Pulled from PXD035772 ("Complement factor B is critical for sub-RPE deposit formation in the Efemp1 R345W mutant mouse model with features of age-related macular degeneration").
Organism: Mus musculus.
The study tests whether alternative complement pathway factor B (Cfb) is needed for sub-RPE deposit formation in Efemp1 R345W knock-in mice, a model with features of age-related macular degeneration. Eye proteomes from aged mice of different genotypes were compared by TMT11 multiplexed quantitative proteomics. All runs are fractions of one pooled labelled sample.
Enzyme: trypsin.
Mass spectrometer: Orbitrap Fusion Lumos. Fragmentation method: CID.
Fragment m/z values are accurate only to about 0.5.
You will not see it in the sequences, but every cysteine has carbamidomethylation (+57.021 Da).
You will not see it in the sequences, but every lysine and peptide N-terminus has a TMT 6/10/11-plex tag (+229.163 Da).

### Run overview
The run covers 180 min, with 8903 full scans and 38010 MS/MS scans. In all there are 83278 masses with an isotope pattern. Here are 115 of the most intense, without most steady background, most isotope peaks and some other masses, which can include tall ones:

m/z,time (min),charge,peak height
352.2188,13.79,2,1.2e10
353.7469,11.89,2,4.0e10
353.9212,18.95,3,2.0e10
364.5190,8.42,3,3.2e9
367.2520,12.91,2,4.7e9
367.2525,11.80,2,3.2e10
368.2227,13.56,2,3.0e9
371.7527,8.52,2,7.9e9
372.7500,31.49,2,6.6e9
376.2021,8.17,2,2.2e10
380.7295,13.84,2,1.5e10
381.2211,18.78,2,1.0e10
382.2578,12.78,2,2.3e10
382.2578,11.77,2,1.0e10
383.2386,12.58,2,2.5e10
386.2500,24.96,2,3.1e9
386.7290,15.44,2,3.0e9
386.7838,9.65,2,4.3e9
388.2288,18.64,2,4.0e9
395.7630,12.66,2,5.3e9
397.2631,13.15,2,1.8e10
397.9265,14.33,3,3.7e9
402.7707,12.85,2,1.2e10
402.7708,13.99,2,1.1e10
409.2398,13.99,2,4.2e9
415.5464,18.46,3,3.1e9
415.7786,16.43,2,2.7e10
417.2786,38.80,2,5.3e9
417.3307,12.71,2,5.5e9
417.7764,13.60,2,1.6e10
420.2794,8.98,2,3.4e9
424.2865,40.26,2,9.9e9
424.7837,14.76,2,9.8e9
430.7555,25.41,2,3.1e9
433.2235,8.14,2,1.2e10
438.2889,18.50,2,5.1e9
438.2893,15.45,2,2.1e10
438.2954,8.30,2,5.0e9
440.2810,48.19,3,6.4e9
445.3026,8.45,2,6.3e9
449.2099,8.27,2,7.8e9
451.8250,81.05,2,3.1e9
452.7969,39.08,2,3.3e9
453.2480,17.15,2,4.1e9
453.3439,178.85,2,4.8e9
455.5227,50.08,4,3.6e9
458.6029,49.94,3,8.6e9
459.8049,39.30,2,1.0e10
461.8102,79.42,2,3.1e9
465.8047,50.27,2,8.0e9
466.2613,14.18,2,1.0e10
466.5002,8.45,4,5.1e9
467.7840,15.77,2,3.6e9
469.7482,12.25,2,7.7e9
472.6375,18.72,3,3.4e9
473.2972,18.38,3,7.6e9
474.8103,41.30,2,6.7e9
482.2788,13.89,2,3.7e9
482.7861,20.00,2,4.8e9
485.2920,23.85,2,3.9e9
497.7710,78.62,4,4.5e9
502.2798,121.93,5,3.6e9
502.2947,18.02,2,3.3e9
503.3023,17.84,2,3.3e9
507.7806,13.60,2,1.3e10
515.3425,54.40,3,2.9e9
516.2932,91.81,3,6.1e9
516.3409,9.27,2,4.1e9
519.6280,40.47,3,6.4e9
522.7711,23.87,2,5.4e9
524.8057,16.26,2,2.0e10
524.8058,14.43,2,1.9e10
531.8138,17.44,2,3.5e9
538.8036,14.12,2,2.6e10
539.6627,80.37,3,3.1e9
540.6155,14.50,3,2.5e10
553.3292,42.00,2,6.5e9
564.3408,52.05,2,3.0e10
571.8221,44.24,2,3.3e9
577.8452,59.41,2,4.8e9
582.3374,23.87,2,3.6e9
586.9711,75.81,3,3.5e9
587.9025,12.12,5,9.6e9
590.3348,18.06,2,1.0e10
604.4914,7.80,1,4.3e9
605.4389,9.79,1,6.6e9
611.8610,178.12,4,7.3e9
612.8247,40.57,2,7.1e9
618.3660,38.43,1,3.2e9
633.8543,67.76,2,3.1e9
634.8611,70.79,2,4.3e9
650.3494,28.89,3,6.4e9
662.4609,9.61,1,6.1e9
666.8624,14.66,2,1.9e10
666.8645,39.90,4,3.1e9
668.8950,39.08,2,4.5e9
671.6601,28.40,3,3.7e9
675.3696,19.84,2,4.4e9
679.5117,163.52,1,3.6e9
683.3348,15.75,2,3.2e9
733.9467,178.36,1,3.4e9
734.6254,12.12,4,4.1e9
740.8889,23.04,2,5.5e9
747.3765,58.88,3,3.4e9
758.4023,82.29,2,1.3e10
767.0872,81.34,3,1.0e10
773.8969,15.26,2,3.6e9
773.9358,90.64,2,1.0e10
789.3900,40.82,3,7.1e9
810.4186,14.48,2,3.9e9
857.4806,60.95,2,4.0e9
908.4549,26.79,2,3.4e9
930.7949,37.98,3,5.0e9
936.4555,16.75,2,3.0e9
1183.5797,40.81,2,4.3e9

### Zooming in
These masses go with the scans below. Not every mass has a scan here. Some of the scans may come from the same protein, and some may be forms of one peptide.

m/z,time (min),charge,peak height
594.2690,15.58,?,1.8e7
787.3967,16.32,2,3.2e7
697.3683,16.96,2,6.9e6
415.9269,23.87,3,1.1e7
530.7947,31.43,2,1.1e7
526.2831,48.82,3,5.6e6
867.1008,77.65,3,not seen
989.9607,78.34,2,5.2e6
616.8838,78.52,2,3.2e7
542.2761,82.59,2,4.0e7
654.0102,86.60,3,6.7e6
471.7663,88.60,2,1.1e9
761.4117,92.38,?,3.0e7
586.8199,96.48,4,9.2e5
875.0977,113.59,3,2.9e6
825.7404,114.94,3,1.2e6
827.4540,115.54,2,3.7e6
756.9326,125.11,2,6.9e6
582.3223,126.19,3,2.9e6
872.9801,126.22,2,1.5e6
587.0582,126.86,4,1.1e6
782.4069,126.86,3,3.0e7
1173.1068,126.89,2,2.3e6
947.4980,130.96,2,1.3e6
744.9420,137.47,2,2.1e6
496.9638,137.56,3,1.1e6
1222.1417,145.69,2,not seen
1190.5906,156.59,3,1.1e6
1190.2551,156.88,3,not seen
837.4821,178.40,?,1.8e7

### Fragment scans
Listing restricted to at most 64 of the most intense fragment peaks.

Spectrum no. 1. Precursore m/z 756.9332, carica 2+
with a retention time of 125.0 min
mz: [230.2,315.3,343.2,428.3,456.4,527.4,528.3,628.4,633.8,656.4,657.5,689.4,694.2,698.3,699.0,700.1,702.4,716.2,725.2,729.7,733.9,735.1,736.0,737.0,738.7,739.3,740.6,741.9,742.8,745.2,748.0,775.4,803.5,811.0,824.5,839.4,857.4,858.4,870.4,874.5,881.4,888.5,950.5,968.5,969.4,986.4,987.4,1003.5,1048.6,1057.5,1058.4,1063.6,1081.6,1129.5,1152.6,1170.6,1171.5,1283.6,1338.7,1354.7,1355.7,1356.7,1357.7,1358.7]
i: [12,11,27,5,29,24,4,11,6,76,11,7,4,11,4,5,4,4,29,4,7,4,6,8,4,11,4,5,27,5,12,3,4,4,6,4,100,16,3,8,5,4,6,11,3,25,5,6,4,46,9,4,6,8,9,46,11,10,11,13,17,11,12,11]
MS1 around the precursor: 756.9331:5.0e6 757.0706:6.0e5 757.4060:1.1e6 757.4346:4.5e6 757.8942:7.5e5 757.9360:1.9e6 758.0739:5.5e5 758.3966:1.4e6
What it could be: {"LLAEPAGSLAGER": "secure"}
Labelled peaks:
* 689.4 = y(7)
* 857.4 = y(9) +PA
* 986.4 = y(10) +E
* 1057.5 = y(11) +A
* 1170.6 = y(12) +L
* 343.2 = b(1) +L
* 456.4 = b(2) +L
* 527.4 = b(3) +A
* 656.4 = b(4) +E
* 824.5 = b(6) +PA
* 881.4 = b(7) +G
* 1081.6 = b(9) +SL
* 1152.6 = b(10) +A
* 1338.7 = b(12) +GE
* 839.4 = y(9)-18
* 950.5 = b(8)-18
* 1063.6 = b(9)-18
* 315.3 = a(1)
* 428.3 = a(2)
* 628.4 = a(4)
* 968.5 = b(8) or y(10)-18
* 748.0 = prec-18^2+
* 657.5 = b(4) iso1
* 858.4 = y(9) iso1
* 987.4 = y(10) iso1
* 1058.4 = y(11) iso1
* 1171.5 = y(12) iso1

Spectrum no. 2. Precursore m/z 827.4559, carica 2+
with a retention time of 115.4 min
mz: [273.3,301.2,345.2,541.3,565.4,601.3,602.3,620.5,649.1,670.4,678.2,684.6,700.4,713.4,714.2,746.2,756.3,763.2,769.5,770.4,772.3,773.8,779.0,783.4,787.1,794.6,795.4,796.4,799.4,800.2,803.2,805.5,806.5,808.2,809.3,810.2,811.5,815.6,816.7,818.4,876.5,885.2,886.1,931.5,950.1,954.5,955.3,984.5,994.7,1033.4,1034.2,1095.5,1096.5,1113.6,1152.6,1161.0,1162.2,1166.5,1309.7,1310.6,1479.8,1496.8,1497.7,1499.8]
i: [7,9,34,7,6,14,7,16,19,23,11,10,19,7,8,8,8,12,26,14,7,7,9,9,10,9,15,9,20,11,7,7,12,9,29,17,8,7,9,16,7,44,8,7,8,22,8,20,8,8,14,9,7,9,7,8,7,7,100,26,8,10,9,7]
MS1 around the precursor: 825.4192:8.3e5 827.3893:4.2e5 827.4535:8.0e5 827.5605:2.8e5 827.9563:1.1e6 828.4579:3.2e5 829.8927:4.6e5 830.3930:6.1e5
What it could be: {"DPVEVGQPSEVLR": "secure"}
Labelled peaks:
* 700.4 = y(6)
* 984.5 = y(9) +VGQ
* 1113.6 = y(10) +E
* 1309.7 = y(12) +PV
* 345.2 = b(1) +D
* 541.3 = b(3) +PV
* 670.4 = b(4) +E
* 769.5 = b(5) +V
* 954.5 = b(7) +GQ
* 1479.8 = b(12)
* 811.5 = y(7)-17
* 1095.5 = y(10)-18
* 1033.4 = b(8)-18
* 818.4 = prec-18^2+
* 770.4 = b(5) iso1
* 955.3 = b(7) iso1
* 1310.6 = y(12) iso1

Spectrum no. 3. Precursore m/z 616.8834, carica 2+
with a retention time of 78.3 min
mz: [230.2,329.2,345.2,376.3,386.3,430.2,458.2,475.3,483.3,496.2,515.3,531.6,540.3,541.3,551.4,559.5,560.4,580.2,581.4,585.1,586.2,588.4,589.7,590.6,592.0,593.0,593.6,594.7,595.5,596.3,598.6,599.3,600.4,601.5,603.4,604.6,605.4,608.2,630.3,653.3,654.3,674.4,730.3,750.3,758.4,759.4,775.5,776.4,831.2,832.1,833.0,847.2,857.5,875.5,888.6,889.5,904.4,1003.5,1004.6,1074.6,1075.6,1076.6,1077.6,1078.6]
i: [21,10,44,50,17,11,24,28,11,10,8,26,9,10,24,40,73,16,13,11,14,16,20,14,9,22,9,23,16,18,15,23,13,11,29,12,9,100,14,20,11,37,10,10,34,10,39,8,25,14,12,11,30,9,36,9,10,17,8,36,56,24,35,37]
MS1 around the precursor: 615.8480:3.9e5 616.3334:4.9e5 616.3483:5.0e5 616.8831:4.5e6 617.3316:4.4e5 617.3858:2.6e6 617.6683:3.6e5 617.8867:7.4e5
What it could be: {"DLTAQVK": "secure"}
Labelled peaks:
* 376.3 = y(1) +K
* 475.3 = y(2) +V
* 603.4 = y(3) +Q
* 674.4 = y(4) +A
* 775.5 = y(5) +T
* 888.6 = y(6) +L
* 345.2 = b(1) +D
* 458.2 = b(2) +L
* 559.5 = b(3) +T
* 630.3 = b(4) +A
* 758.4 = b(5) +Q
* 857.5 = b(6) +V
* 541.3 = b(3)-18
* 430.2 = a(2)
* 608.2 = prec-18^2+
* 604.6 = y(3) iso1
* 759.4 = b(5) iso1
* 776.4 = y(5) iso1
* 889.5 = y(6) iso1

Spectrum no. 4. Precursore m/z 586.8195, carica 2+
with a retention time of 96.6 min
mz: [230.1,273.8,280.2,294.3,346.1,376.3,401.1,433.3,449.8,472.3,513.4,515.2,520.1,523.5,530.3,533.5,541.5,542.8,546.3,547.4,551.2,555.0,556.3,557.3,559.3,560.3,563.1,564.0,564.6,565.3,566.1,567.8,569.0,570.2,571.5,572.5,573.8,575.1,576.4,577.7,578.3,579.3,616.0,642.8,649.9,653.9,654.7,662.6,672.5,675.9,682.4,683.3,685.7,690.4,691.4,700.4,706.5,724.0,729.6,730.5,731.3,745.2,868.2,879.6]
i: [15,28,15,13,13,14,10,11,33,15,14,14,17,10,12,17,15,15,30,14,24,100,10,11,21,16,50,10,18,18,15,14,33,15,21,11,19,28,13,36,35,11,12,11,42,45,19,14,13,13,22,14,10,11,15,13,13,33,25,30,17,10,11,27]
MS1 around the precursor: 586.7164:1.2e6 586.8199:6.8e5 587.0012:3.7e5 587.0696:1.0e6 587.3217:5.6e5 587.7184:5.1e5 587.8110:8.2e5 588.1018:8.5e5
What it could be: no reliable match

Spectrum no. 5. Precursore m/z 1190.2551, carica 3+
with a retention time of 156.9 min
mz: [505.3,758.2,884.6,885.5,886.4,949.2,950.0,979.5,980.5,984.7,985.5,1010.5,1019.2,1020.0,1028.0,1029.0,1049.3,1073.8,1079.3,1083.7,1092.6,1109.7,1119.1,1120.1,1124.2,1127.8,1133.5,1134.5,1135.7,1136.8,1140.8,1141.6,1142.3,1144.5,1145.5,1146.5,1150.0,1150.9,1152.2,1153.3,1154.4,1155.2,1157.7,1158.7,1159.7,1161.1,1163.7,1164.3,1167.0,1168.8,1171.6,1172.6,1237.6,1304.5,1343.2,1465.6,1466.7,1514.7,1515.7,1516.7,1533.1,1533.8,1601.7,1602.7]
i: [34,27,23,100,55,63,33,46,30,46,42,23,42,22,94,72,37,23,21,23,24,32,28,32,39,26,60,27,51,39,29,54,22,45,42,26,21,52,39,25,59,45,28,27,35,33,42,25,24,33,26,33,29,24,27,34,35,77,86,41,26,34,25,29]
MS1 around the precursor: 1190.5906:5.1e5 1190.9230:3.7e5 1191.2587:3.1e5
What it could be: {"RGDVLDYSSSGVSTNEASPLDPITEEDEK": "probable"}
Labelled peaks:
* 505.3 = y(2) +EK
* 979.5 = y(6)
* 1092.6 = y(7) +I
* 1304.5 = y(9) +DP
* 1514.7 = y(11) +PL
* 758.2 = y(11)^2+
* 1601.7 = y(12) +S
* 885.5 = b(6)
* 1135.7 = b(8) +YS
* 1465.6 = b(12)
* 884.6 = b(15)^2+ +STN
* 949.2 = b(16)^2+ +E
* 984.7 = b(17)^2+ +A
* 1028.0 = b(18)^2+ +S
* 1133.5 = b(20)^2+ +PL
* 1533.1 = b(27)^2+
* 1171.6 = y(8)-18
* 886.4 = b(6) iso1
* 980.5 = y(6) iso1
* 1136.8 = b(8) iso1
* 1515.7 = y(11) iso1
* 1602.7 = y(12) iso1

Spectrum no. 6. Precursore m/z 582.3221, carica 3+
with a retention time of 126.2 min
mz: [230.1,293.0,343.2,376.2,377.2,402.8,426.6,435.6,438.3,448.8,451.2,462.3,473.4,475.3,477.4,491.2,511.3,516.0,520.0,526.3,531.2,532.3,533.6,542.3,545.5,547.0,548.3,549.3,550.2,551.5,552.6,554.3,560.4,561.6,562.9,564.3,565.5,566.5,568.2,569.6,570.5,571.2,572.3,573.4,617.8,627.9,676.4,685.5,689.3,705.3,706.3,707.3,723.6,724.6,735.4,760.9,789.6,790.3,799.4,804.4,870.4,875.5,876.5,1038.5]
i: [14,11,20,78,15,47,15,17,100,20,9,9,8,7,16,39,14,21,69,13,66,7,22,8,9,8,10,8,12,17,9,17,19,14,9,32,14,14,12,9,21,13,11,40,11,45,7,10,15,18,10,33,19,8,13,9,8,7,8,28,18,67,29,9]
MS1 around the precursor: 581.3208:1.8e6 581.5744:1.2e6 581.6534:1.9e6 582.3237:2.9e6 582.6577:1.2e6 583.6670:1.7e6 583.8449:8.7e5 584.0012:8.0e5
What it could be: {"ALYQVAYESDK": "secure"}
Labelled peaks:
* 376.2 = y(1) +K
* 491.2 = y(2) +D
* 707.3 = y(4) +ES
* 870.4 = y(5) +Y
* 435.6 = y(5)^2+
* 705.3 = b(4)
* 804.4 = b(5) +V
* 402.8 = b(5)^2+
* 875.5 = b(6) +A
* 438.3 = b(6)^2+
* 1038.5 = b(7) +Y
* 520.0 = b(7)^2+
* 627.9 = b(9)^2+ +ES
* 685.5 = b(10)^2+ +D
* 689.3 = y(4)-18
* 676.4 = b(10)-18^2+
* 377.2 = y(1) iso1
* 706.3 = b(4) iso1
* 876.5 = b(6) iso1

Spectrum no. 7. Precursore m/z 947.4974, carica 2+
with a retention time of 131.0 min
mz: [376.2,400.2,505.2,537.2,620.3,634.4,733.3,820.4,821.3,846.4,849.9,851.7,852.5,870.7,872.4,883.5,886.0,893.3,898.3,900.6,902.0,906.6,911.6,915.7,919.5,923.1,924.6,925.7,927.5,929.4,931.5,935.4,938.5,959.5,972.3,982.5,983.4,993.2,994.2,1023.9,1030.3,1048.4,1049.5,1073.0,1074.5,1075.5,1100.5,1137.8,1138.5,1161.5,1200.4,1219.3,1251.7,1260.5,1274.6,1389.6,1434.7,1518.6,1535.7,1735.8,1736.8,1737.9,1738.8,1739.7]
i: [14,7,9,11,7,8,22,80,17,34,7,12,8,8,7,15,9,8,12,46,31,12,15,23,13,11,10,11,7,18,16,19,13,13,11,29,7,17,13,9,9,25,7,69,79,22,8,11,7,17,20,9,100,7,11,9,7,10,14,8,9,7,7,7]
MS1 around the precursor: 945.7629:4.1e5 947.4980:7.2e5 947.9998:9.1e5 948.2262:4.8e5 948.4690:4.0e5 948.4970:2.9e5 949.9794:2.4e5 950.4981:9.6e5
What it could be: {"ETCLILDGEEEK": "secure"}
Labelled peaks:
* 376.2 = y(1) +K
* 505.2 = y(2) +E
* 634.4 = y(3) +E
* 820.4 = y(5) +GE
* 935.4 = y(6) +D
* 1048.4 = y(7) +L
* 1161.5 = y(8) +I
* 1274.6 = y(9) +L
* 1434.7 = y(10) +C
* 1535.7 = y(11) +T
* 620.3 = b(3) +ETC
* 733.3 = b(4) +L
* 846.4 = b(5) +I
* 959.5 = b(6) +L
* 1074.5 = b(7) +D
* 1260.5 = b(9) +GE
* 1389.6 = b(10) +E
* 1518.6 = b(11) +E
* 931.5 = a(6)
* 938.5 = prec-18^2+
* 821.3 = y(5) iso1
* 1049.5 = y(7) iso1
* 1075.5 = b(7) iso1

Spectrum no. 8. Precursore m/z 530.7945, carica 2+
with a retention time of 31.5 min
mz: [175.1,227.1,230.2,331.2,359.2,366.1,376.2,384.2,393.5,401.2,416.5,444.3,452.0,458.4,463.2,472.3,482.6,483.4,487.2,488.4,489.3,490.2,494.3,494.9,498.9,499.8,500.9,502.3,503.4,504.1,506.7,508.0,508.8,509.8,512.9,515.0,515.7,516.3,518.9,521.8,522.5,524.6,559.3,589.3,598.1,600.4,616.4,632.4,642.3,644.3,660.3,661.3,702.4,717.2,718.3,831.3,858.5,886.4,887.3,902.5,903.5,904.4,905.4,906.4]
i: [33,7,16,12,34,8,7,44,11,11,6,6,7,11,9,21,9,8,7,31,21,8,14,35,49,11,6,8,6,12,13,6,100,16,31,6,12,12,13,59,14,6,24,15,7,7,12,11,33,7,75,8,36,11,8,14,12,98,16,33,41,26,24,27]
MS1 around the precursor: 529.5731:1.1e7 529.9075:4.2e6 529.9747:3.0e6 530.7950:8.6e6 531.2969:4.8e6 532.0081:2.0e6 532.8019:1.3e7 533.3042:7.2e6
What it could be: {"ELSTPER": "favoured"}
Labelled peaks:
* 175.1 = y(1) +R
* 401.2 = y(3) +PE
* 502.3 = y(4) +T
* 589.3 = y(5) +S
* 702.4 = y(6) +L
* 359.2 = b(1) +E
* 472.3 = b(2) +L
* 559.3 = b(3) +S
* 660.3 = b(4) +T
* 886.4 = b(6) +PE
* 384.2 = y(3)-17
* 642.3 = b(4)-18
* 331.2 = a(1)
* 444.3 = a(2)
* 632.4 = a(4)
* 858.5 = a(6)
* 521.8 = prec-18^2+
* 661.3 = b(4) iso1
* 887.3 = b(6) iso1

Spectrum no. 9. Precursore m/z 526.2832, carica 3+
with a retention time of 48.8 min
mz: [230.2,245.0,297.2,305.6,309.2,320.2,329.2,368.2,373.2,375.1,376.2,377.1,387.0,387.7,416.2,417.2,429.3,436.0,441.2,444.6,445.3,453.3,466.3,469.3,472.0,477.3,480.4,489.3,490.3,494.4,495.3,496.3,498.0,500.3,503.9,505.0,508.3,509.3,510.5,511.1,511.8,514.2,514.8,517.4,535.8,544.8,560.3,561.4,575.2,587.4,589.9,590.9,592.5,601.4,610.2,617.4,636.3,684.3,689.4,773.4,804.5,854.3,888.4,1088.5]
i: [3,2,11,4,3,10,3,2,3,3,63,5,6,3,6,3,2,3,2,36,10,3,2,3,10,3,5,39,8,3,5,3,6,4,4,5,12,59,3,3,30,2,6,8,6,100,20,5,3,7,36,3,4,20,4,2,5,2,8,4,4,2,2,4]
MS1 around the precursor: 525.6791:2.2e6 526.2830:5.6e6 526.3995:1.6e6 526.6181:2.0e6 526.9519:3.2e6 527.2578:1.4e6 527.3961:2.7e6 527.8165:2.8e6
What it could be: {"HENYDEALK": "secure"}
Labelled peaks:
* 376.2 = y(1) +K
* 489.3 = y(2) +L
* 560.3 = y(3) +A
* 689.4 = y(4) +E
* 804.5 = y(5) +D
* 610.2 = b(3) +HEN
* 773.4 = b(4) +Y
* 888.4 = b(5) +D
* 444.6 = b(5)^2+
* 509.3 = b(6)^2+ +E
* 1088.5 = b(7) +A
* 544.8 = b(7)^2+
* 601.4 = b(8)^2+ +L
* 377.1 = y(1) iso1
* 490.3 = y(2) iso1
* 561.4 = y(3) iso1

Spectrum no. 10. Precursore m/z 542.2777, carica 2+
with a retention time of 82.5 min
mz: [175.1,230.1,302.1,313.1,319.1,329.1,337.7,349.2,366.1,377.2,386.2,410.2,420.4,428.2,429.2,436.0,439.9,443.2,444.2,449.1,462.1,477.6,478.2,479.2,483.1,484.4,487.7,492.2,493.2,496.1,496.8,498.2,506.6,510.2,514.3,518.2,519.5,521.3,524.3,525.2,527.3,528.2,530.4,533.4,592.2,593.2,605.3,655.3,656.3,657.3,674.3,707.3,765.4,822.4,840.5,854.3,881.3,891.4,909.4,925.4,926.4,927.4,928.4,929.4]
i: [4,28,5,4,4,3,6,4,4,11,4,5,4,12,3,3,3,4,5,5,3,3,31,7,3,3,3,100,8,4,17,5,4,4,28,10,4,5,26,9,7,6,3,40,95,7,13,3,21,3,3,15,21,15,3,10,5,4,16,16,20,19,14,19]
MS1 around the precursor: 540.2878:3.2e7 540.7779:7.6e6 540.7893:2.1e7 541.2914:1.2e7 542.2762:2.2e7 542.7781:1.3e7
What it could be: {"FDLCGSR": "secure"}
Labelled peaks:
* 175.1 = y(1) +R
* 319.1 = y(3) +GS
* 592.2 = y(5) +LC
* 707.3 = y(6) +D
* 377.2 = b(1) +F
* 492.2 = b(2) +D
* 605.3 = b(3) +L
* 765.4 = b(4) +C
* 822.4 = b(5) +G
* 909.4 = b(6) +S
* 302.1 = y(3)-17
* 462.1 = y(4)-17
* 891.4 = b(6)-18
* 349.2 = a(1)
* 533.4 = prec-18^2+
* 493.2 = b(2) iso1
* 593.2 = y(5) iso1

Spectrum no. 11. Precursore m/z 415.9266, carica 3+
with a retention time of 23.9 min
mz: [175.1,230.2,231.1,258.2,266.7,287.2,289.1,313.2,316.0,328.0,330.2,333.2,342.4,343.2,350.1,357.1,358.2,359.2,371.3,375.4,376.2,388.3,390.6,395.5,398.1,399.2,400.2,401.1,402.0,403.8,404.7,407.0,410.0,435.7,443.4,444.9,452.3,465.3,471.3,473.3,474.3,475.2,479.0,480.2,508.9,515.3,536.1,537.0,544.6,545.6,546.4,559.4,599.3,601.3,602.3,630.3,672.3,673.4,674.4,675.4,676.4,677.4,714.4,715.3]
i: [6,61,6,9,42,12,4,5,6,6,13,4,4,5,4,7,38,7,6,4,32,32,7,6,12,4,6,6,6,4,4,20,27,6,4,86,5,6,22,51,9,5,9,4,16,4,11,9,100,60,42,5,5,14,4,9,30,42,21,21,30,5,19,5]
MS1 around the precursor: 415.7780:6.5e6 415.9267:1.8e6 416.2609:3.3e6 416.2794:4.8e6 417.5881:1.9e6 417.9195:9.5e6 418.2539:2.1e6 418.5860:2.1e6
What it could be: none found

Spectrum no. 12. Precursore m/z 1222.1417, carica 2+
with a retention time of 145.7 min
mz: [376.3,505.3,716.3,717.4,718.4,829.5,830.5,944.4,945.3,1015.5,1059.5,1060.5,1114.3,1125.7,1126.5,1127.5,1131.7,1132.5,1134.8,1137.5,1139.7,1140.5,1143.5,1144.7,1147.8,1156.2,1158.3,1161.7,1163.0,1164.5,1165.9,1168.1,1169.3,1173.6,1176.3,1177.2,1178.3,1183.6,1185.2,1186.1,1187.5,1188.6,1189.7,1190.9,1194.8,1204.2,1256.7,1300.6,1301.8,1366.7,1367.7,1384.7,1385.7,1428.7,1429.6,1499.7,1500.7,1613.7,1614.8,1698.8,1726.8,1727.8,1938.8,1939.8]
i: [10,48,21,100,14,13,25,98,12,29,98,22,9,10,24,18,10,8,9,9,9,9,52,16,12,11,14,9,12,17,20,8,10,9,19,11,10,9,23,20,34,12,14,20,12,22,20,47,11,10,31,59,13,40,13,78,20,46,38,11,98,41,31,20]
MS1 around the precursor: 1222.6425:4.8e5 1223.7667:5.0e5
What it could be: {"AGTQELDDQIQANLPDEK": "secure"}
Labelled peaks:
* 376.3 = y(1) +K
* 505.3 = y(2) +E
* 717.4 = y(4) +PD
* 830.5 = y(5) +L
* 1015.5 = y(7) +AN
* 1143.5 = y(8) +Q
* 1256.7 = y(9) +I
* 1384.7 = y(10) +Q
* 1499.7 = y(11) +D
* 1614.8 = y(12) +D
* 1727.8 = y(13) +L
* 716.3 = b(5)
* 829.5 = b(6) +L
* 1059.5 = b(8) +DD
* 1187.5 = b(9) +Q
* 1300.6 = b(10) +I
* 1428.7 = b(11) +Q
* 1613.7 = b(13) +AN
* 1726.8 = b(14) +L
* 1938.8 = b(16) +PD
* 1126.5 = y(8)-17
* 1366.7 = y(10)-18
* 1367.7 = y(10)-17
* 1698.8 = a(14)
* 944.4 = b(7) or y(6)
* 718.4 = y(4) iso1
* 1060.5 = b(8) iso1
* 1127.5 = y(8)-17 iso1
* 1188.6 = b(9) iso1
* 1301.8 = b(10) iso1
* 1385.7 = y(10) iso1
* 1429.6 = b(11) iso1
* 1500.7 = y(11) iso1
* 1939.8 = b(16) iso1

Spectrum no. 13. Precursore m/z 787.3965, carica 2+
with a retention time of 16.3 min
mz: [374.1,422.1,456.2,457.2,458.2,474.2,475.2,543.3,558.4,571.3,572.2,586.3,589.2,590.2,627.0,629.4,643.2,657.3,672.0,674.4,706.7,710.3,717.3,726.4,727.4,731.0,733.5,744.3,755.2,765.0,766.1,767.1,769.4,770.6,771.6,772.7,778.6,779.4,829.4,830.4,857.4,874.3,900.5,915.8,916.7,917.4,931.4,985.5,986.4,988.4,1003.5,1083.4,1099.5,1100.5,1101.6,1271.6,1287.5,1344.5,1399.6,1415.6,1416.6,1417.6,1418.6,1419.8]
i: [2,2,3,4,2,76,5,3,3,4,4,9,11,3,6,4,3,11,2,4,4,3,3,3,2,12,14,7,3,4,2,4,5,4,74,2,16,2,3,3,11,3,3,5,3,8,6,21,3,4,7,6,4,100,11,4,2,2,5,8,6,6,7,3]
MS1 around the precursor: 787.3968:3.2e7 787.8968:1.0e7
What it could be: {"GGNQASLQN[Deamidated]GNAGR": "secure"}
Labelled peaks:
* 474.2 = y(5)
* 589.2 = y(6) +N[Deamidated]
* 717.3 = y(7) +Q
* 917.4 = y(9) +SL
* 988.4 = y(10) +A
* 1287.5 = y(13) +GNQ
* 458.2 = b(3) +GGN
* 586.3 = b(4) +Q
* 657.3 = b(5) +A
* 744.3 = b(6) +S
* 857.4 = b(7) +L
* 985.5 = b(8) +Q
* 1100.5 = b(9) +N[Deamidated]
* 1271.6 = b(11) +GN
* 1399.6 = b(13) +AG
* 456.2 = y(5)-18
* 457.2 = y(5)-17
* 571.3 = y(6)-18
* 1099.5 = y(11)-17
* 726.4 = b(6)-18
* 1083.4 = b(9)-17
* 629.4 = a(5)
* 778.6 = prec-18^2+
* 475.2 = y(5) iso1
* 590.2 = y(6) iso1
* 986.4 = b(8) iso1
* 1101.6 = b(9) iso1

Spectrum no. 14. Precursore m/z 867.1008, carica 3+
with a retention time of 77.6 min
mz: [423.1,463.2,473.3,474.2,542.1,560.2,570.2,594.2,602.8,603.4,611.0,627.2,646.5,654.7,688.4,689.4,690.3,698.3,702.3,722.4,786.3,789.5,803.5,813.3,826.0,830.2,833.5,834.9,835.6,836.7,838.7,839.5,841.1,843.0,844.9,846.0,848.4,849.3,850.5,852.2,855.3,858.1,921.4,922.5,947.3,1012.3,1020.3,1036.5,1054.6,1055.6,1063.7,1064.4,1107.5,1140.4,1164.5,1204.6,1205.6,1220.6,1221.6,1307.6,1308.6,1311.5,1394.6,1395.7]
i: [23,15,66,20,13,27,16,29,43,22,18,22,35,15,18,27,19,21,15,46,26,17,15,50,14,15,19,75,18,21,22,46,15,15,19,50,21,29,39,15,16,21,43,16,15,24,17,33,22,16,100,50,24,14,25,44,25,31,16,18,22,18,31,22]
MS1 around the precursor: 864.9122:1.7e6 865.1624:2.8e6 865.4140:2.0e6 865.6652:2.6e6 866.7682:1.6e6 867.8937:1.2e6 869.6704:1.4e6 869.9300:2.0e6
What it could be: {"QISGSSTGCLSSPNASM[Oxidation]QSPK with an M+1 precursor": "secure"}
Labelled peaks:
* 473.3 = y(2) +PK
* 560.2 = y(3) +S
* 688.4 = y(4) +Q
* 922.5 = y(6) +SM[Oxidation]
* 1204.6 = y(9) +PNA
* 602.8 = y(9)^2+
* 646.5 = y(10)^2+ +S
* 1064.4 = y(19)^2+
* 702.3 = b(5)
* 1220.6 = b(10)
* 611.0 = b(10)^2+
* 1307.6 = b(11) +S
* 654.7 = b(11)^2+
* 1394.6 = b(12) +S
* 698.3 = b(12)^2+
* 803.5 = b(14)^2+ +PN
* 1063.7 = b(19)^2+
* 1054.6 = b(19)-18^2+
* 1107.5 = y(8) or b(9)
* 474.2 = y(2) iso1
* 1205.6 = y(9) iso1
* 1221.6 = b(10) iso1
* 1395.7 = b(12) iso1

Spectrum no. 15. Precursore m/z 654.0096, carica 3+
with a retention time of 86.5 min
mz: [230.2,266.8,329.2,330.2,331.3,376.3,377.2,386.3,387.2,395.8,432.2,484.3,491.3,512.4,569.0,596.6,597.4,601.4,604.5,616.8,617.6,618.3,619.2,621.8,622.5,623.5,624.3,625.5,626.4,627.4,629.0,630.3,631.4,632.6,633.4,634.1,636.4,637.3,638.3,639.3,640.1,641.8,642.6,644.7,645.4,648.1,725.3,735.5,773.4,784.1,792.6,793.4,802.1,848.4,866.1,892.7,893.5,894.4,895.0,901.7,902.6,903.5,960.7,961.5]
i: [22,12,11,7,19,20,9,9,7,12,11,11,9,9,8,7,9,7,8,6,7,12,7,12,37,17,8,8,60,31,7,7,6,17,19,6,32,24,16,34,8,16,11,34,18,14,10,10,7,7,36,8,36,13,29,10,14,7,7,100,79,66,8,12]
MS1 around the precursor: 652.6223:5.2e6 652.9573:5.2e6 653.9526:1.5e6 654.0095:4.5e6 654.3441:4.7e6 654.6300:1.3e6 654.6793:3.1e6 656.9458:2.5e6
What it could be: {"FNFSSQTEEERK": "secure"}
Labelled peaks:
* 376.3 = y(1) +K
* 266.8 = y(2)^2+ +R
* 331.3 = y(3)^2+ +E
* 395.8 = y(4)^2+ +E
* 618.3 = y(8)^2+
* 735.5 = y(10)^2+ +FS
* 792.6 = y(11)^2+ +N
* 491.3 = b(2) +FN
* 725.3 = b(4) +FS
* 773.4 = y(4)-17
* 512.4 = b(7)-18^2+
* 648.1 = prec-18^3+

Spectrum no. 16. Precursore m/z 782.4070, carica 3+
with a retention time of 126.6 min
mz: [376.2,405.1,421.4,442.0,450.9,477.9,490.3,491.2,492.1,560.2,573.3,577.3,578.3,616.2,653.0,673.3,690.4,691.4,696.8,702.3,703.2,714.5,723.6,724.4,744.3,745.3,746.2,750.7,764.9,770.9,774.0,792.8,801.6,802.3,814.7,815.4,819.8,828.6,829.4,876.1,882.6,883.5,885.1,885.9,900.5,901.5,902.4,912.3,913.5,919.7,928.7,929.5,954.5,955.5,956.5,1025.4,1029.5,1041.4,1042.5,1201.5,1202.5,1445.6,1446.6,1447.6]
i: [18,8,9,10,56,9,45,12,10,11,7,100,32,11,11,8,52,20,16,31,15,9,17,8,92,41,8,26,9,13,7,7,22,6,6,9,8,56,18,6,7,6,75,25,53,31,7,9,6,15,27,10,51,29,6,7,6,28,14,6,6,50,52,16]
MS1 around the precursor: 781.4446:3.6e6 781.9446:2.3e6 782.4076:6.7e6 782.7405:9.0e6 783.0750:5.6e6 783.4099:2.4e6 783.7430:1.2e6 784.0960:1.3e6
What it could be: {"EQEQPLSCDEPILSNK": "secure"}
Labelled peaks:
* 376.2 = y(1) +K
* 490.3 = y(2) +N
* 577.3 = y(3) +S
* 690.4 = y(4) +L
* 900.5 = y(6) +PI
* 450.9 = y(6)^2+
* 1029.5 = y(7) +E
* 573.3 = y(8)^2+ +D
* 653.0 = y(9)^2+ +C
* 696.8 = y(10)^2+ +S
* 801.6 = y(12)^2+ +PL
* 616.2 = b(3) +EQE
* 744.3 = b(4) +Q
* 421.4 = b(5)^2+ +P
* 954.5 = b(6) +L
* 477.9 = b(6)^2+
* 1041.4 = b(7) +S
* 1201.5 = b(8) +C
* 1445.6 = b(10) +DE
* 723.6 = b(10)^2+
* 828.6 = b(12)^2+ +PI
* 885.1 = b(13)^2+ +L
* 928.7 = b(14)^2+ +S
* 560.2 = y(3)-17
* 673.3 = y(4)-17
* 882.6 = y(6)-18
* 714.5 = b(10)-18^2+
* 491.2 = y(2) iso1
* 578.3 = y(3) iso1
* 691.4 = y(4) iso1
* 745.3 = b(4) iso1
* 901.5 = y(6) iso1
* 955.5 = b(6) iso1
* 1042.5 = b(7) iso1
* 1446.6 = b(10) iso1

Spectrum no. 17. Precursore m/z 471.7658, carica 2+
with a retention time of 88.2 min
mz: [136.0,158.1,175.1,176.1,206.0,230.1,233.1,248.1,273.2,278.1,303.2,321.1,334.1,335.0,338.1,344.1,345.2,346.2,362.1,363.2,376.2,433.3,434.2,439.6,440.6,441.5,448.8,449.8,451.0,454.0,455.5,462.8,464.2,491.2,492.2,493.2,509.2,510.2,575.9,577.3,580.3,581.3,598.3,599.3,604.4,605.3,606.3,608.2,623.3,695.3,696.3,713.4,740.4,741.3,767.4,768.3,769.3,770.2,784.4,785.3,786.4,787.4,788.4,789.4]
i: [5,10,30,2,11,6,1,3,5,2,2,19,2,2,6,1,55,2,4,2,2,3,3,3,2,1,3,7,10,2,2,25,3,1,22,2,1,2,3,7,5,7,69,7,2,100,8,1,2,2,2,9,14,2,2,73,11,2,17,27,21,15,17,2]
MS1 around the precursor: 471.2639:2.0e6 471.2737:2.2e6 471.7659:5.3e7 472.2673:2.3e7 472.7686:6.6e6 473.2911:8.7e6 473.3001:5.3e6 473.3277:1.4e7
What it could be: none found

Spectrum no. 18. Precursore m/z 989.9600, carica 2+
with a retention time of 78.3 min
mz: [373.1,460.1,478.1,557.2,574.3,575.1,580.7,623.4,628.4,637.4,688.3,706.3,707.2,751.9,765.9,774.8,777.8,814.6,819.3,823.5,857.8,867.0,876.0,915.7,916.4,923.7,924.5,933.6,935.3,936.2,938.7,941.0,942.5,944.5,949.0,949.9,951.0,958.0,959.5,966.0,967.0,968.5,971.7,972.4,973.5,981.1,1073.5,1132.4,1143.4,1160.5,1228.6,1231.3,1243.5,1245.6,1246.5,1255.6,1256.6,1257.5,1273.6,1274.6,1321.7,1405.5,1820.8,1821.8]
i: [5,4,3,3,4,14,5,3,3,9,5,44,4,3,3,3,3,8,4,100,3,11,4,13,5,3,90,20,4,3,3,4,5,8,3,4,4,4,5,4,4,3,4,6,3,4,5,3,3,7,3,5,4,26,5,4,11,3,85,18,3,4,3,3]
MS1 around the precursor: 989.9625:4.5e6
What it could be: {"STRPCQNSLPCDSDL": "secure"}
Labelled peaks:
* 706.3 = y(6)
* 819.3 = y(7) +L
* 1405.5 = y(12)
* 574.3 = b(3) +STR
* 959.5 = b(6) +PCQ
* 1073.5 = b(7) +N
* 1160.5 = b(8) +S
* 1273.6 = b(9) +L
* 637.4 = b(9)^2+
* 823.5 = b(12)^2+ +PCD
* 867.0 = b(13)^2+ +S
* 924.5 = b(14)^2+ +D
* 688.3 = y(6)-18
* 557.2 = b(3)-17
* 942.5 = b(6)-17
* 1143.4 = b(8)-17
* 1255.6 = b(9)-18
* 1256.6 = b(9)-17
* 915.7 = b(14)-18^2+
* 1245.6 = a(9)
* 981.1 = prec-18^2+
* 707.2 = y(6) iso1
* 1257.5 = b(9)-17 iso1
* 1274.6 = b(9) iso1

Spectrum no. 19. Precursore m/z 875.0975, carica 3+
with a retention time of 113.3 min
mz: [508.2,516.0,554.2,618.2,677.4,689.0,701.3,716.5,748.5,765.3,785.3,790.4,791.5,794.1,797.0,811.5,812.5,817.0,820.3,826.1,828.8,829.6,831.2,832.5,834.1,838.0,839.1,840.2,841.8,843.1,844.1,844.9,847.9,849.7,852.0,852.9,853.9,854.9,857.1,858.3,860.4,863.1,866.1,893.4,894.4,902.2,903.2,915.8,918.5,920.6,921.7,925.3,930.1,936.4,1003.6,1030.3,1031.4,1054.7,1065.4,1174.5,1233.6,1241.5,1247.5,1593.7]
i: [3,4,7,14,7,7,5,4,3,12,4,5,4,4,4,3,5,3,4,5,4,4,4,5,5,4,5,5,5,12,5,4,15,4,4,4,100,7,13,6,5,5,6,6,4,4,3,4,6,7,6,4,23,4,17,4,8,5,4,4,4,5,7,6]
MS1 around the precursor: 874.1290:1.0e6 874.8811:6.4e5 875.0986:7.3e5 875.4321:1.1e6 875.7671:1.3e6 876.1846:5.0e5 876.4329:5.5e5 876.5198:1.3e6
What it could be: {"SVCTLQITDTTGSHQFPAM[Oxidation]QR": "secure"}
Labelled peaks:
* 618.2 = y(5)
* 765.3 = y(6) +F
* 893.4 = y(7) +Q
* 1030.3 = y(8) +H
* 1174.5 = y(10) +GS
* 853.9 = y(15)^2+
* 677.4 = b(4)
* 790.4 = b(5) +L
* 918.5 = b(6) +Q
* 1031.4 = b(7) +I
* 1247.5 = b(9) +TD
* 1593.7 = b(13)
* 930.1 = b(15)^2+ +HQ
* 1003.6 = b(16)^2+ +F
* 857.1 = b(14)-18^2+
* 894.4 = y(7) iso1

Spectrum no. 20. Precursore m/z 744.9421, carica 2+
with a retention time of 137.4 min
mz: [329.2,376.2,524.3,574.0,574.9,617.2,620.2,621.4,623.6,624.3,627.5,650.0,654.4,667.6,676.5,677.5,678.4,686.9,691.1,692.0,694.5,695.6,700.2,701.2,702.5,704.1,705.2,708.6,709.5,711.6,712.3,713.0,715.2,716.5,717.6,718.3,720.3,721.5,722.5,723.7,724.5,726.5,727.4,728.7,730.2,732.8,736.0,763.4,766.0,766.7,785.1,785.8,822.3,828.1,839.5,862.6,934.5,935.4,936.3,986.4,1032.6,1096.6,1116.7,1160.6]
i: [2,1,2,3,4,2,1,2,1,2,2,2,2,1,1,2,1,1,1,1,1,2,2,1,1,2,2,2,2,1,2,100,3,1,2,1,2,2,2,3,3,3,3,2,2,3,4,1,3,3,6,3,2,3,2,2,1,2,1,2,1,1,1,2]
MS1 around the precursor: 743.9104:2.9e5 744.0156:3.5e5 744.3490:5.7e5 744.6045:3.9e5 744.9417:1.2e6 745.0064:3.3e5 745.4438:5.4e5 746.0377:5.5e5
What it could be: {"VQGLVISQM[Oxidation]LR": "probable"}
Labelled peaks:
* 726.5 = b(5)
* 839.5 = b(6) +I
* 736.0 = prec-18^2+

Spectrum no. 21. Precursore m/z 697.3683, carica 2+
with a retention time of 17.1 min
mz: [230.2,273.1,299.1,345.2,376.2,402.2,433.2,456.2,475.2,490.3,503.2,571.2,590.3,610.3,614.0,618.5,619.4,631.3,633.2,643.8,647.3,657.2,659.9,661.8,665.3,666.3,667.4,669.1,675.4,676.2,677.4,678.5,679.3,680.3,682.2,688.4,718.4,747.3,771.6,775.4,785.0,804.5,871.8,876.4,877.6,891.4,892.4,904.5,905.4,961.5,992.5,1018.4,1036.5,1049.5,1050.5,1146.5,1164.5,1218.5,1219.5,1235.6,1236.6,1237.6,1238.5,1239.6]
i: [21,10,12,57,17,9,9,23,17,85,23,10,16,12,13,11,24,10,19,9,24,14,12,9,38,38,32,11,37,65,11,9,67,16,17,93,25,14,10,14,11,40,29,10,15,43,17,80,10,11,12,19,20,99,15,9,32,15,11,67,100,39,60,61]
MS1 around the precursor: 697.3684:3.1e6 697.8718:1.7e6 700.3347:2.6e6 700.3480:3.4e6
What it could be: {"DGTSGAGEGGK": "secure"}
Labelled peaks:
* 376.2 = y(1) +K
* 433.2 = y(2) +G
* 490.3 = y(3) +G
* 619.4 = y(4) +E
* 676.2 = y(5) +G
* 747.3 = y(6) +A
* 804.5 = y(7) +G
* 891.4 = y(8) +S
* 992.5 = y(9) +T
* 1049.5 = y(10) +G
* 345.2 = b(1) +D
* 402.2 = b(2) +G
* 503.2 = b(3) +T
* 590.3 = b(4) +S
* 647.3 = b(5) +G
* 718.4 = b(6) +A
* 775.4 = b(7) +G
* 904.5 = b(8) +E
* 961.5 = b(9) +G
* 1018.4 = b(10) +G
* 475.2 = a(3)
* 876.4 = a(8)
* 688.4 = prec-18^2+
* 677.4 = y(5) iso1
* 892.4 = y(8) iso1
* 905.4 = b(8) iso1
* 1050.5 = y(10) iso1

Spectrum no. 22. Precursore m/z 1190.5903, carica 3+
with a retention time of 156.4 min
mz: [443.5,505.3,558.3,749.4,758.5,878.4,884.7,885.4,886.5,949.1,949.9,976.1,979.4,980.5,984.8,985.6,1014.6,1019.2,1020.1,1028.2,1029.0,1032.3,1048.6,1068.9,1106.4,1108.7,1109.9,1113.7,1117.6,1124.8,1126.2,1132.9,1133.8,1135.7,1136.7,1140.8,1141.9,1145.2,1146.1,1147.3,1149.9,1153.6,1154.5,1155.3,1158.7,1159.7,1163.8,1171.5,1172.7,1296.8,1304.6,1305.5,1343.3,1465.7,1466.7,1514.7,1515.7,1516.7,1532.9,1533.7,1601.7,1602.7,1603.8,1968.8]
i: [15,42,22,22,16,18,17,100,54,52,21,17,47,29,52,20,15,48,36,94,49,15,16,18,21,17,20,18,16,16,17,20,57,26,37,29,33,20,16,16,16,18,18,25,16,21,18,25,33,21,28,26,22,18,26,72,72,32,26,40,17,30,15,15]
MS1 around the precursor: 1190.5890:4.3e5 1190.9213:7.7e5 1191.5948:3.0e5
What it could be: {"RGDVLDYSSSGVSTNEASPLDPITEEDEK with an M+1 precursor": "probable"}
Labelled peaks:
* 505.3 = y(2) +EK
* 749.4 = y(4) +ED
* 878.4 = y(5) +E
* 979.4 = y(6) +T
* 1304.6 = y(9) +DPI
* 1514.7 = y(11) +PL
* 1601.7 = y(12) +S
* 558.3 = b(3) +RGD
* 885.4 = b(6) +VLD
* 443.5 = b(6)^2+
* 1048.6 = b(7) +Y
* 1135.7 = b(8) +S
* 1465.7 = b(12)
* 884.7 = b(15)^2+ +STN
* 949.1 = b(16)^2+ +E
* 984.8 = b(17)^2+ +A
* 1028.2 = b(18)^2+ +S
* 1132.9 = b(20)^2+ +PL
* 1532.9 = b(27)^2+
* 1171.5 = y(8)-18
* 1117.6 = b(8)-18
* 1019.2 = b(18)-18^2+
* 886.5 = b(6) iso1
* 980.5 = y(6) iso1
* 1305.5 = y(9) iso1
* 1515.7 = y(11) iso1

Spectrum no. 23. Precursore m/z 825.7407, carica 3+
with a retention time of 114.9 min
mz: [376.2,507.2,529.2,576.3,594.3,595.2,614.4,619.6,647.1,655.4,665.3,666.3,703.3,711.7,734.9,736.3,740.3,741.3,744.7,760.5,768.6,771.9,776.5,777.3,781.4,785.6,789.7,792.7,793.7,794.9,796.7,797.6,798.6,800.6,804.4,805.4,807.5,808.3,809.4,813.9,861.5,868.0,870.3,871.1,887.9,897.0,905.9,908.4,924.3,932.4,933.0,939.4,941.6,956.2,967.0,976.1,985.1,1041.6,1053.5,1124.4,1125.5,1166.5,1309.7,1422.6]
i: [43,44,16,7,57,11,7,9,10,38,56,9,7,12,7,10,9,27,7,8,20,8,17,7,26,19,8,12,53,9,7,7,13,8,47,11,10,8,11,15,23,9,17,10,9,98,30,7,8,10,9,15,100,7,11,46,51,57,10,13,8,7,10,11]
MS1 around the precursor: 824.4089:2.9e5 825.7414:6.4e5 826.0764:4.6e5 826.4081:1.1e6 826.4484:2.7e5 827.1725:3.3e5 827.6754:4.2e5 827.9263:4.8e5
What it could be: {"SPDPDPTGQNALDDSAASMK": "secure"}
Labelled peaks:
* 376.2 = y(1) +K
* 507.2 = y(2) +M
* 594.3 = y(3) +S
* 665.3 = y(4) +A
* 736.3 = y(5) +A
* 1053.5 = y(8) +DDS
* 1166.5 = y(9) +L
* 740.3 = y(12)^2+ +QNA
* 868.0 = y(15)^2+ +PTG
* 529.2 = b(3) +SPD
* 741.3 = b(5) +PD
* 939.4 = b(7) +PT
* 1124.4 = b(9) +GQ
* 1309.7 = b(11) +NA
* 655.4 = b(11)^2+
* 1422.6 = b(12) +L
* 711.7 = b(12)^2+
* 870.3 = b(15)^2+ +DDS
* 905.9 = b(16)^2+ +A
* 941.6 = b(17)^2+ +A
* 985.1 = b(18)^2+ +S
* 576.3 = y(3)-18
* 861.5 = b(15)-18^2+
* 897.0 = b(16)-18^2+
* 932.4 = b(17)-18^2+
* 976.1 = b(18)-18^2+
* 1041.6 = b(19)-18^2+
* 619.6 = y(10)^2+ or b(10)^2+
* 595.2 = y(3) iso1
* 666.3 = y(4) iso1
* 1125.5 = b(9) iso1

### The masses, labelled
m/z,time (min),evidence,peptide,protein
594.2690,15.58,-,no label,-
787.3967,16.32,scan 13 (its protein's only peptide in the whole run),GGNQASLQN[Deamidated]GNAGR,Sod3 (rests on one peptide)
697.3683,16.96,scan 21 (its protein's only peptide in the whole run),DGTSGAGEGGK,Dnajb14 (rests on one peptide)
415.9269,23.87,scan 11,no label,-
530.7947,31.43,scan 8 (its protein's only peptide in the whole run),ELSTPER (uncertain),"Tex264, if the peptide is right (rests on one peptide)"
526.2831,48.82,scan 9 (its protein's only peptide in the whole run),HENYDEALK,Xab2 (rests on one peptide)
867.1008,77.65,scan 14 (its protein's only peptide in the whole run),QISGSSTGCLSSPNASM[Oxidation]QSPK with an M+1 precursor,Ivns1abp (rests on one peptide)
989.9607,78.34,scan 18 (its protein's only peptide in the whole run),STRPCQNSLPCDSDL,Cldn23 (rests on one peptide)
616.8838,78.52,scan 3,DLTAQVK,Krt80 (or a close relative)
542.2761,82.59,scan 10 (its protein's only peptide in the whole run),FDLCGSR,Kbtbd11 (rests on one peptide)
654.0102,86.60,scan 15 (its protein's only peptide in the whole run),FNFSSQTEEERK,Slc13a5 (rests on one peptide)
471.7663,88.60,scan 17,no label,-
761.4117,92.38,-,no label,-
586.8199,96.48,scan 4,no label,-
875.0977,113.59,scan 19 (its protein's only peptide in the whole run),SVCTLQITDTTGSHQFPAM[Oxidation]QR,Diras1 (rests on one peptide)
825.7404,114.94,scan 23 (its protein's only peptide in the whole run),SPDPDPTGQNALDDSAASMK,Aftph (rests on one peptide)
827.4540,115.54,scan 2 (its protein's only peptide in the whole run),DPVEVGQPSEVLR,Elf1 (rests on one peptide)
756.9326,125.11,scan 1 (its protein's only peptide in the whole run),LLAEPAGSLAGER,Itpk1 (rests on one peptide)
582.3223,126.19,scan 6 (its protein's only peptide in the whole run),ALYQVAYESDK,Pcyox1l (rests on one peptide)
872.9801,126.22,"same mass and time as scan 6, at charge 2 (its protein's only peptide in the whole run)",ALYQVAYESDK,Pcyox1l (rests on one peptide)
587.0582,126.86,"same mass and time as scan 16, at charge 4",EQEQPLSCDEPILSNK,Pebp1
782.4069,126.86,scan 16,EQEQPLSCDEPILSNK,Pebp1
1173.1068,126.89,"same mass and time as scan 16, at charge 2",EQEQPLSCDEPILSNK,Pebp1
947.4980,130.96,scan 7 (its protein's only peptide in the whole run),ETCLILDGEEEK,Aasdhppt (rests on one peptide)
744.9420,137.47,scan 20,VQGLVISQM[Oxidation]LR,Vps51
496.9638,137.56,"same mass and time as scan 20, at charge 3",VQGLVISQM[Oxidation]LR,Vps51
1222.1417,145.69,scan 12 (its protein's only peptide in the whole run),AGTQELDDQIQANLPDEK,Capn1 (rests on one peptide)
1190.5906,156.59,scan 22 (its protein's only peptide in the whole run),RGDVLDYSSSGVSTNEASPLDPITEEDEK with an M+1 precursor,Kidins220 (rests on one peptide)
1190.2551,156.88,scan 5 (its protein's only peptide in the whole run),RGDVLDYSSSGVSTNEASPLDPITEEDEK,Kidins220 (rests on one peptide)
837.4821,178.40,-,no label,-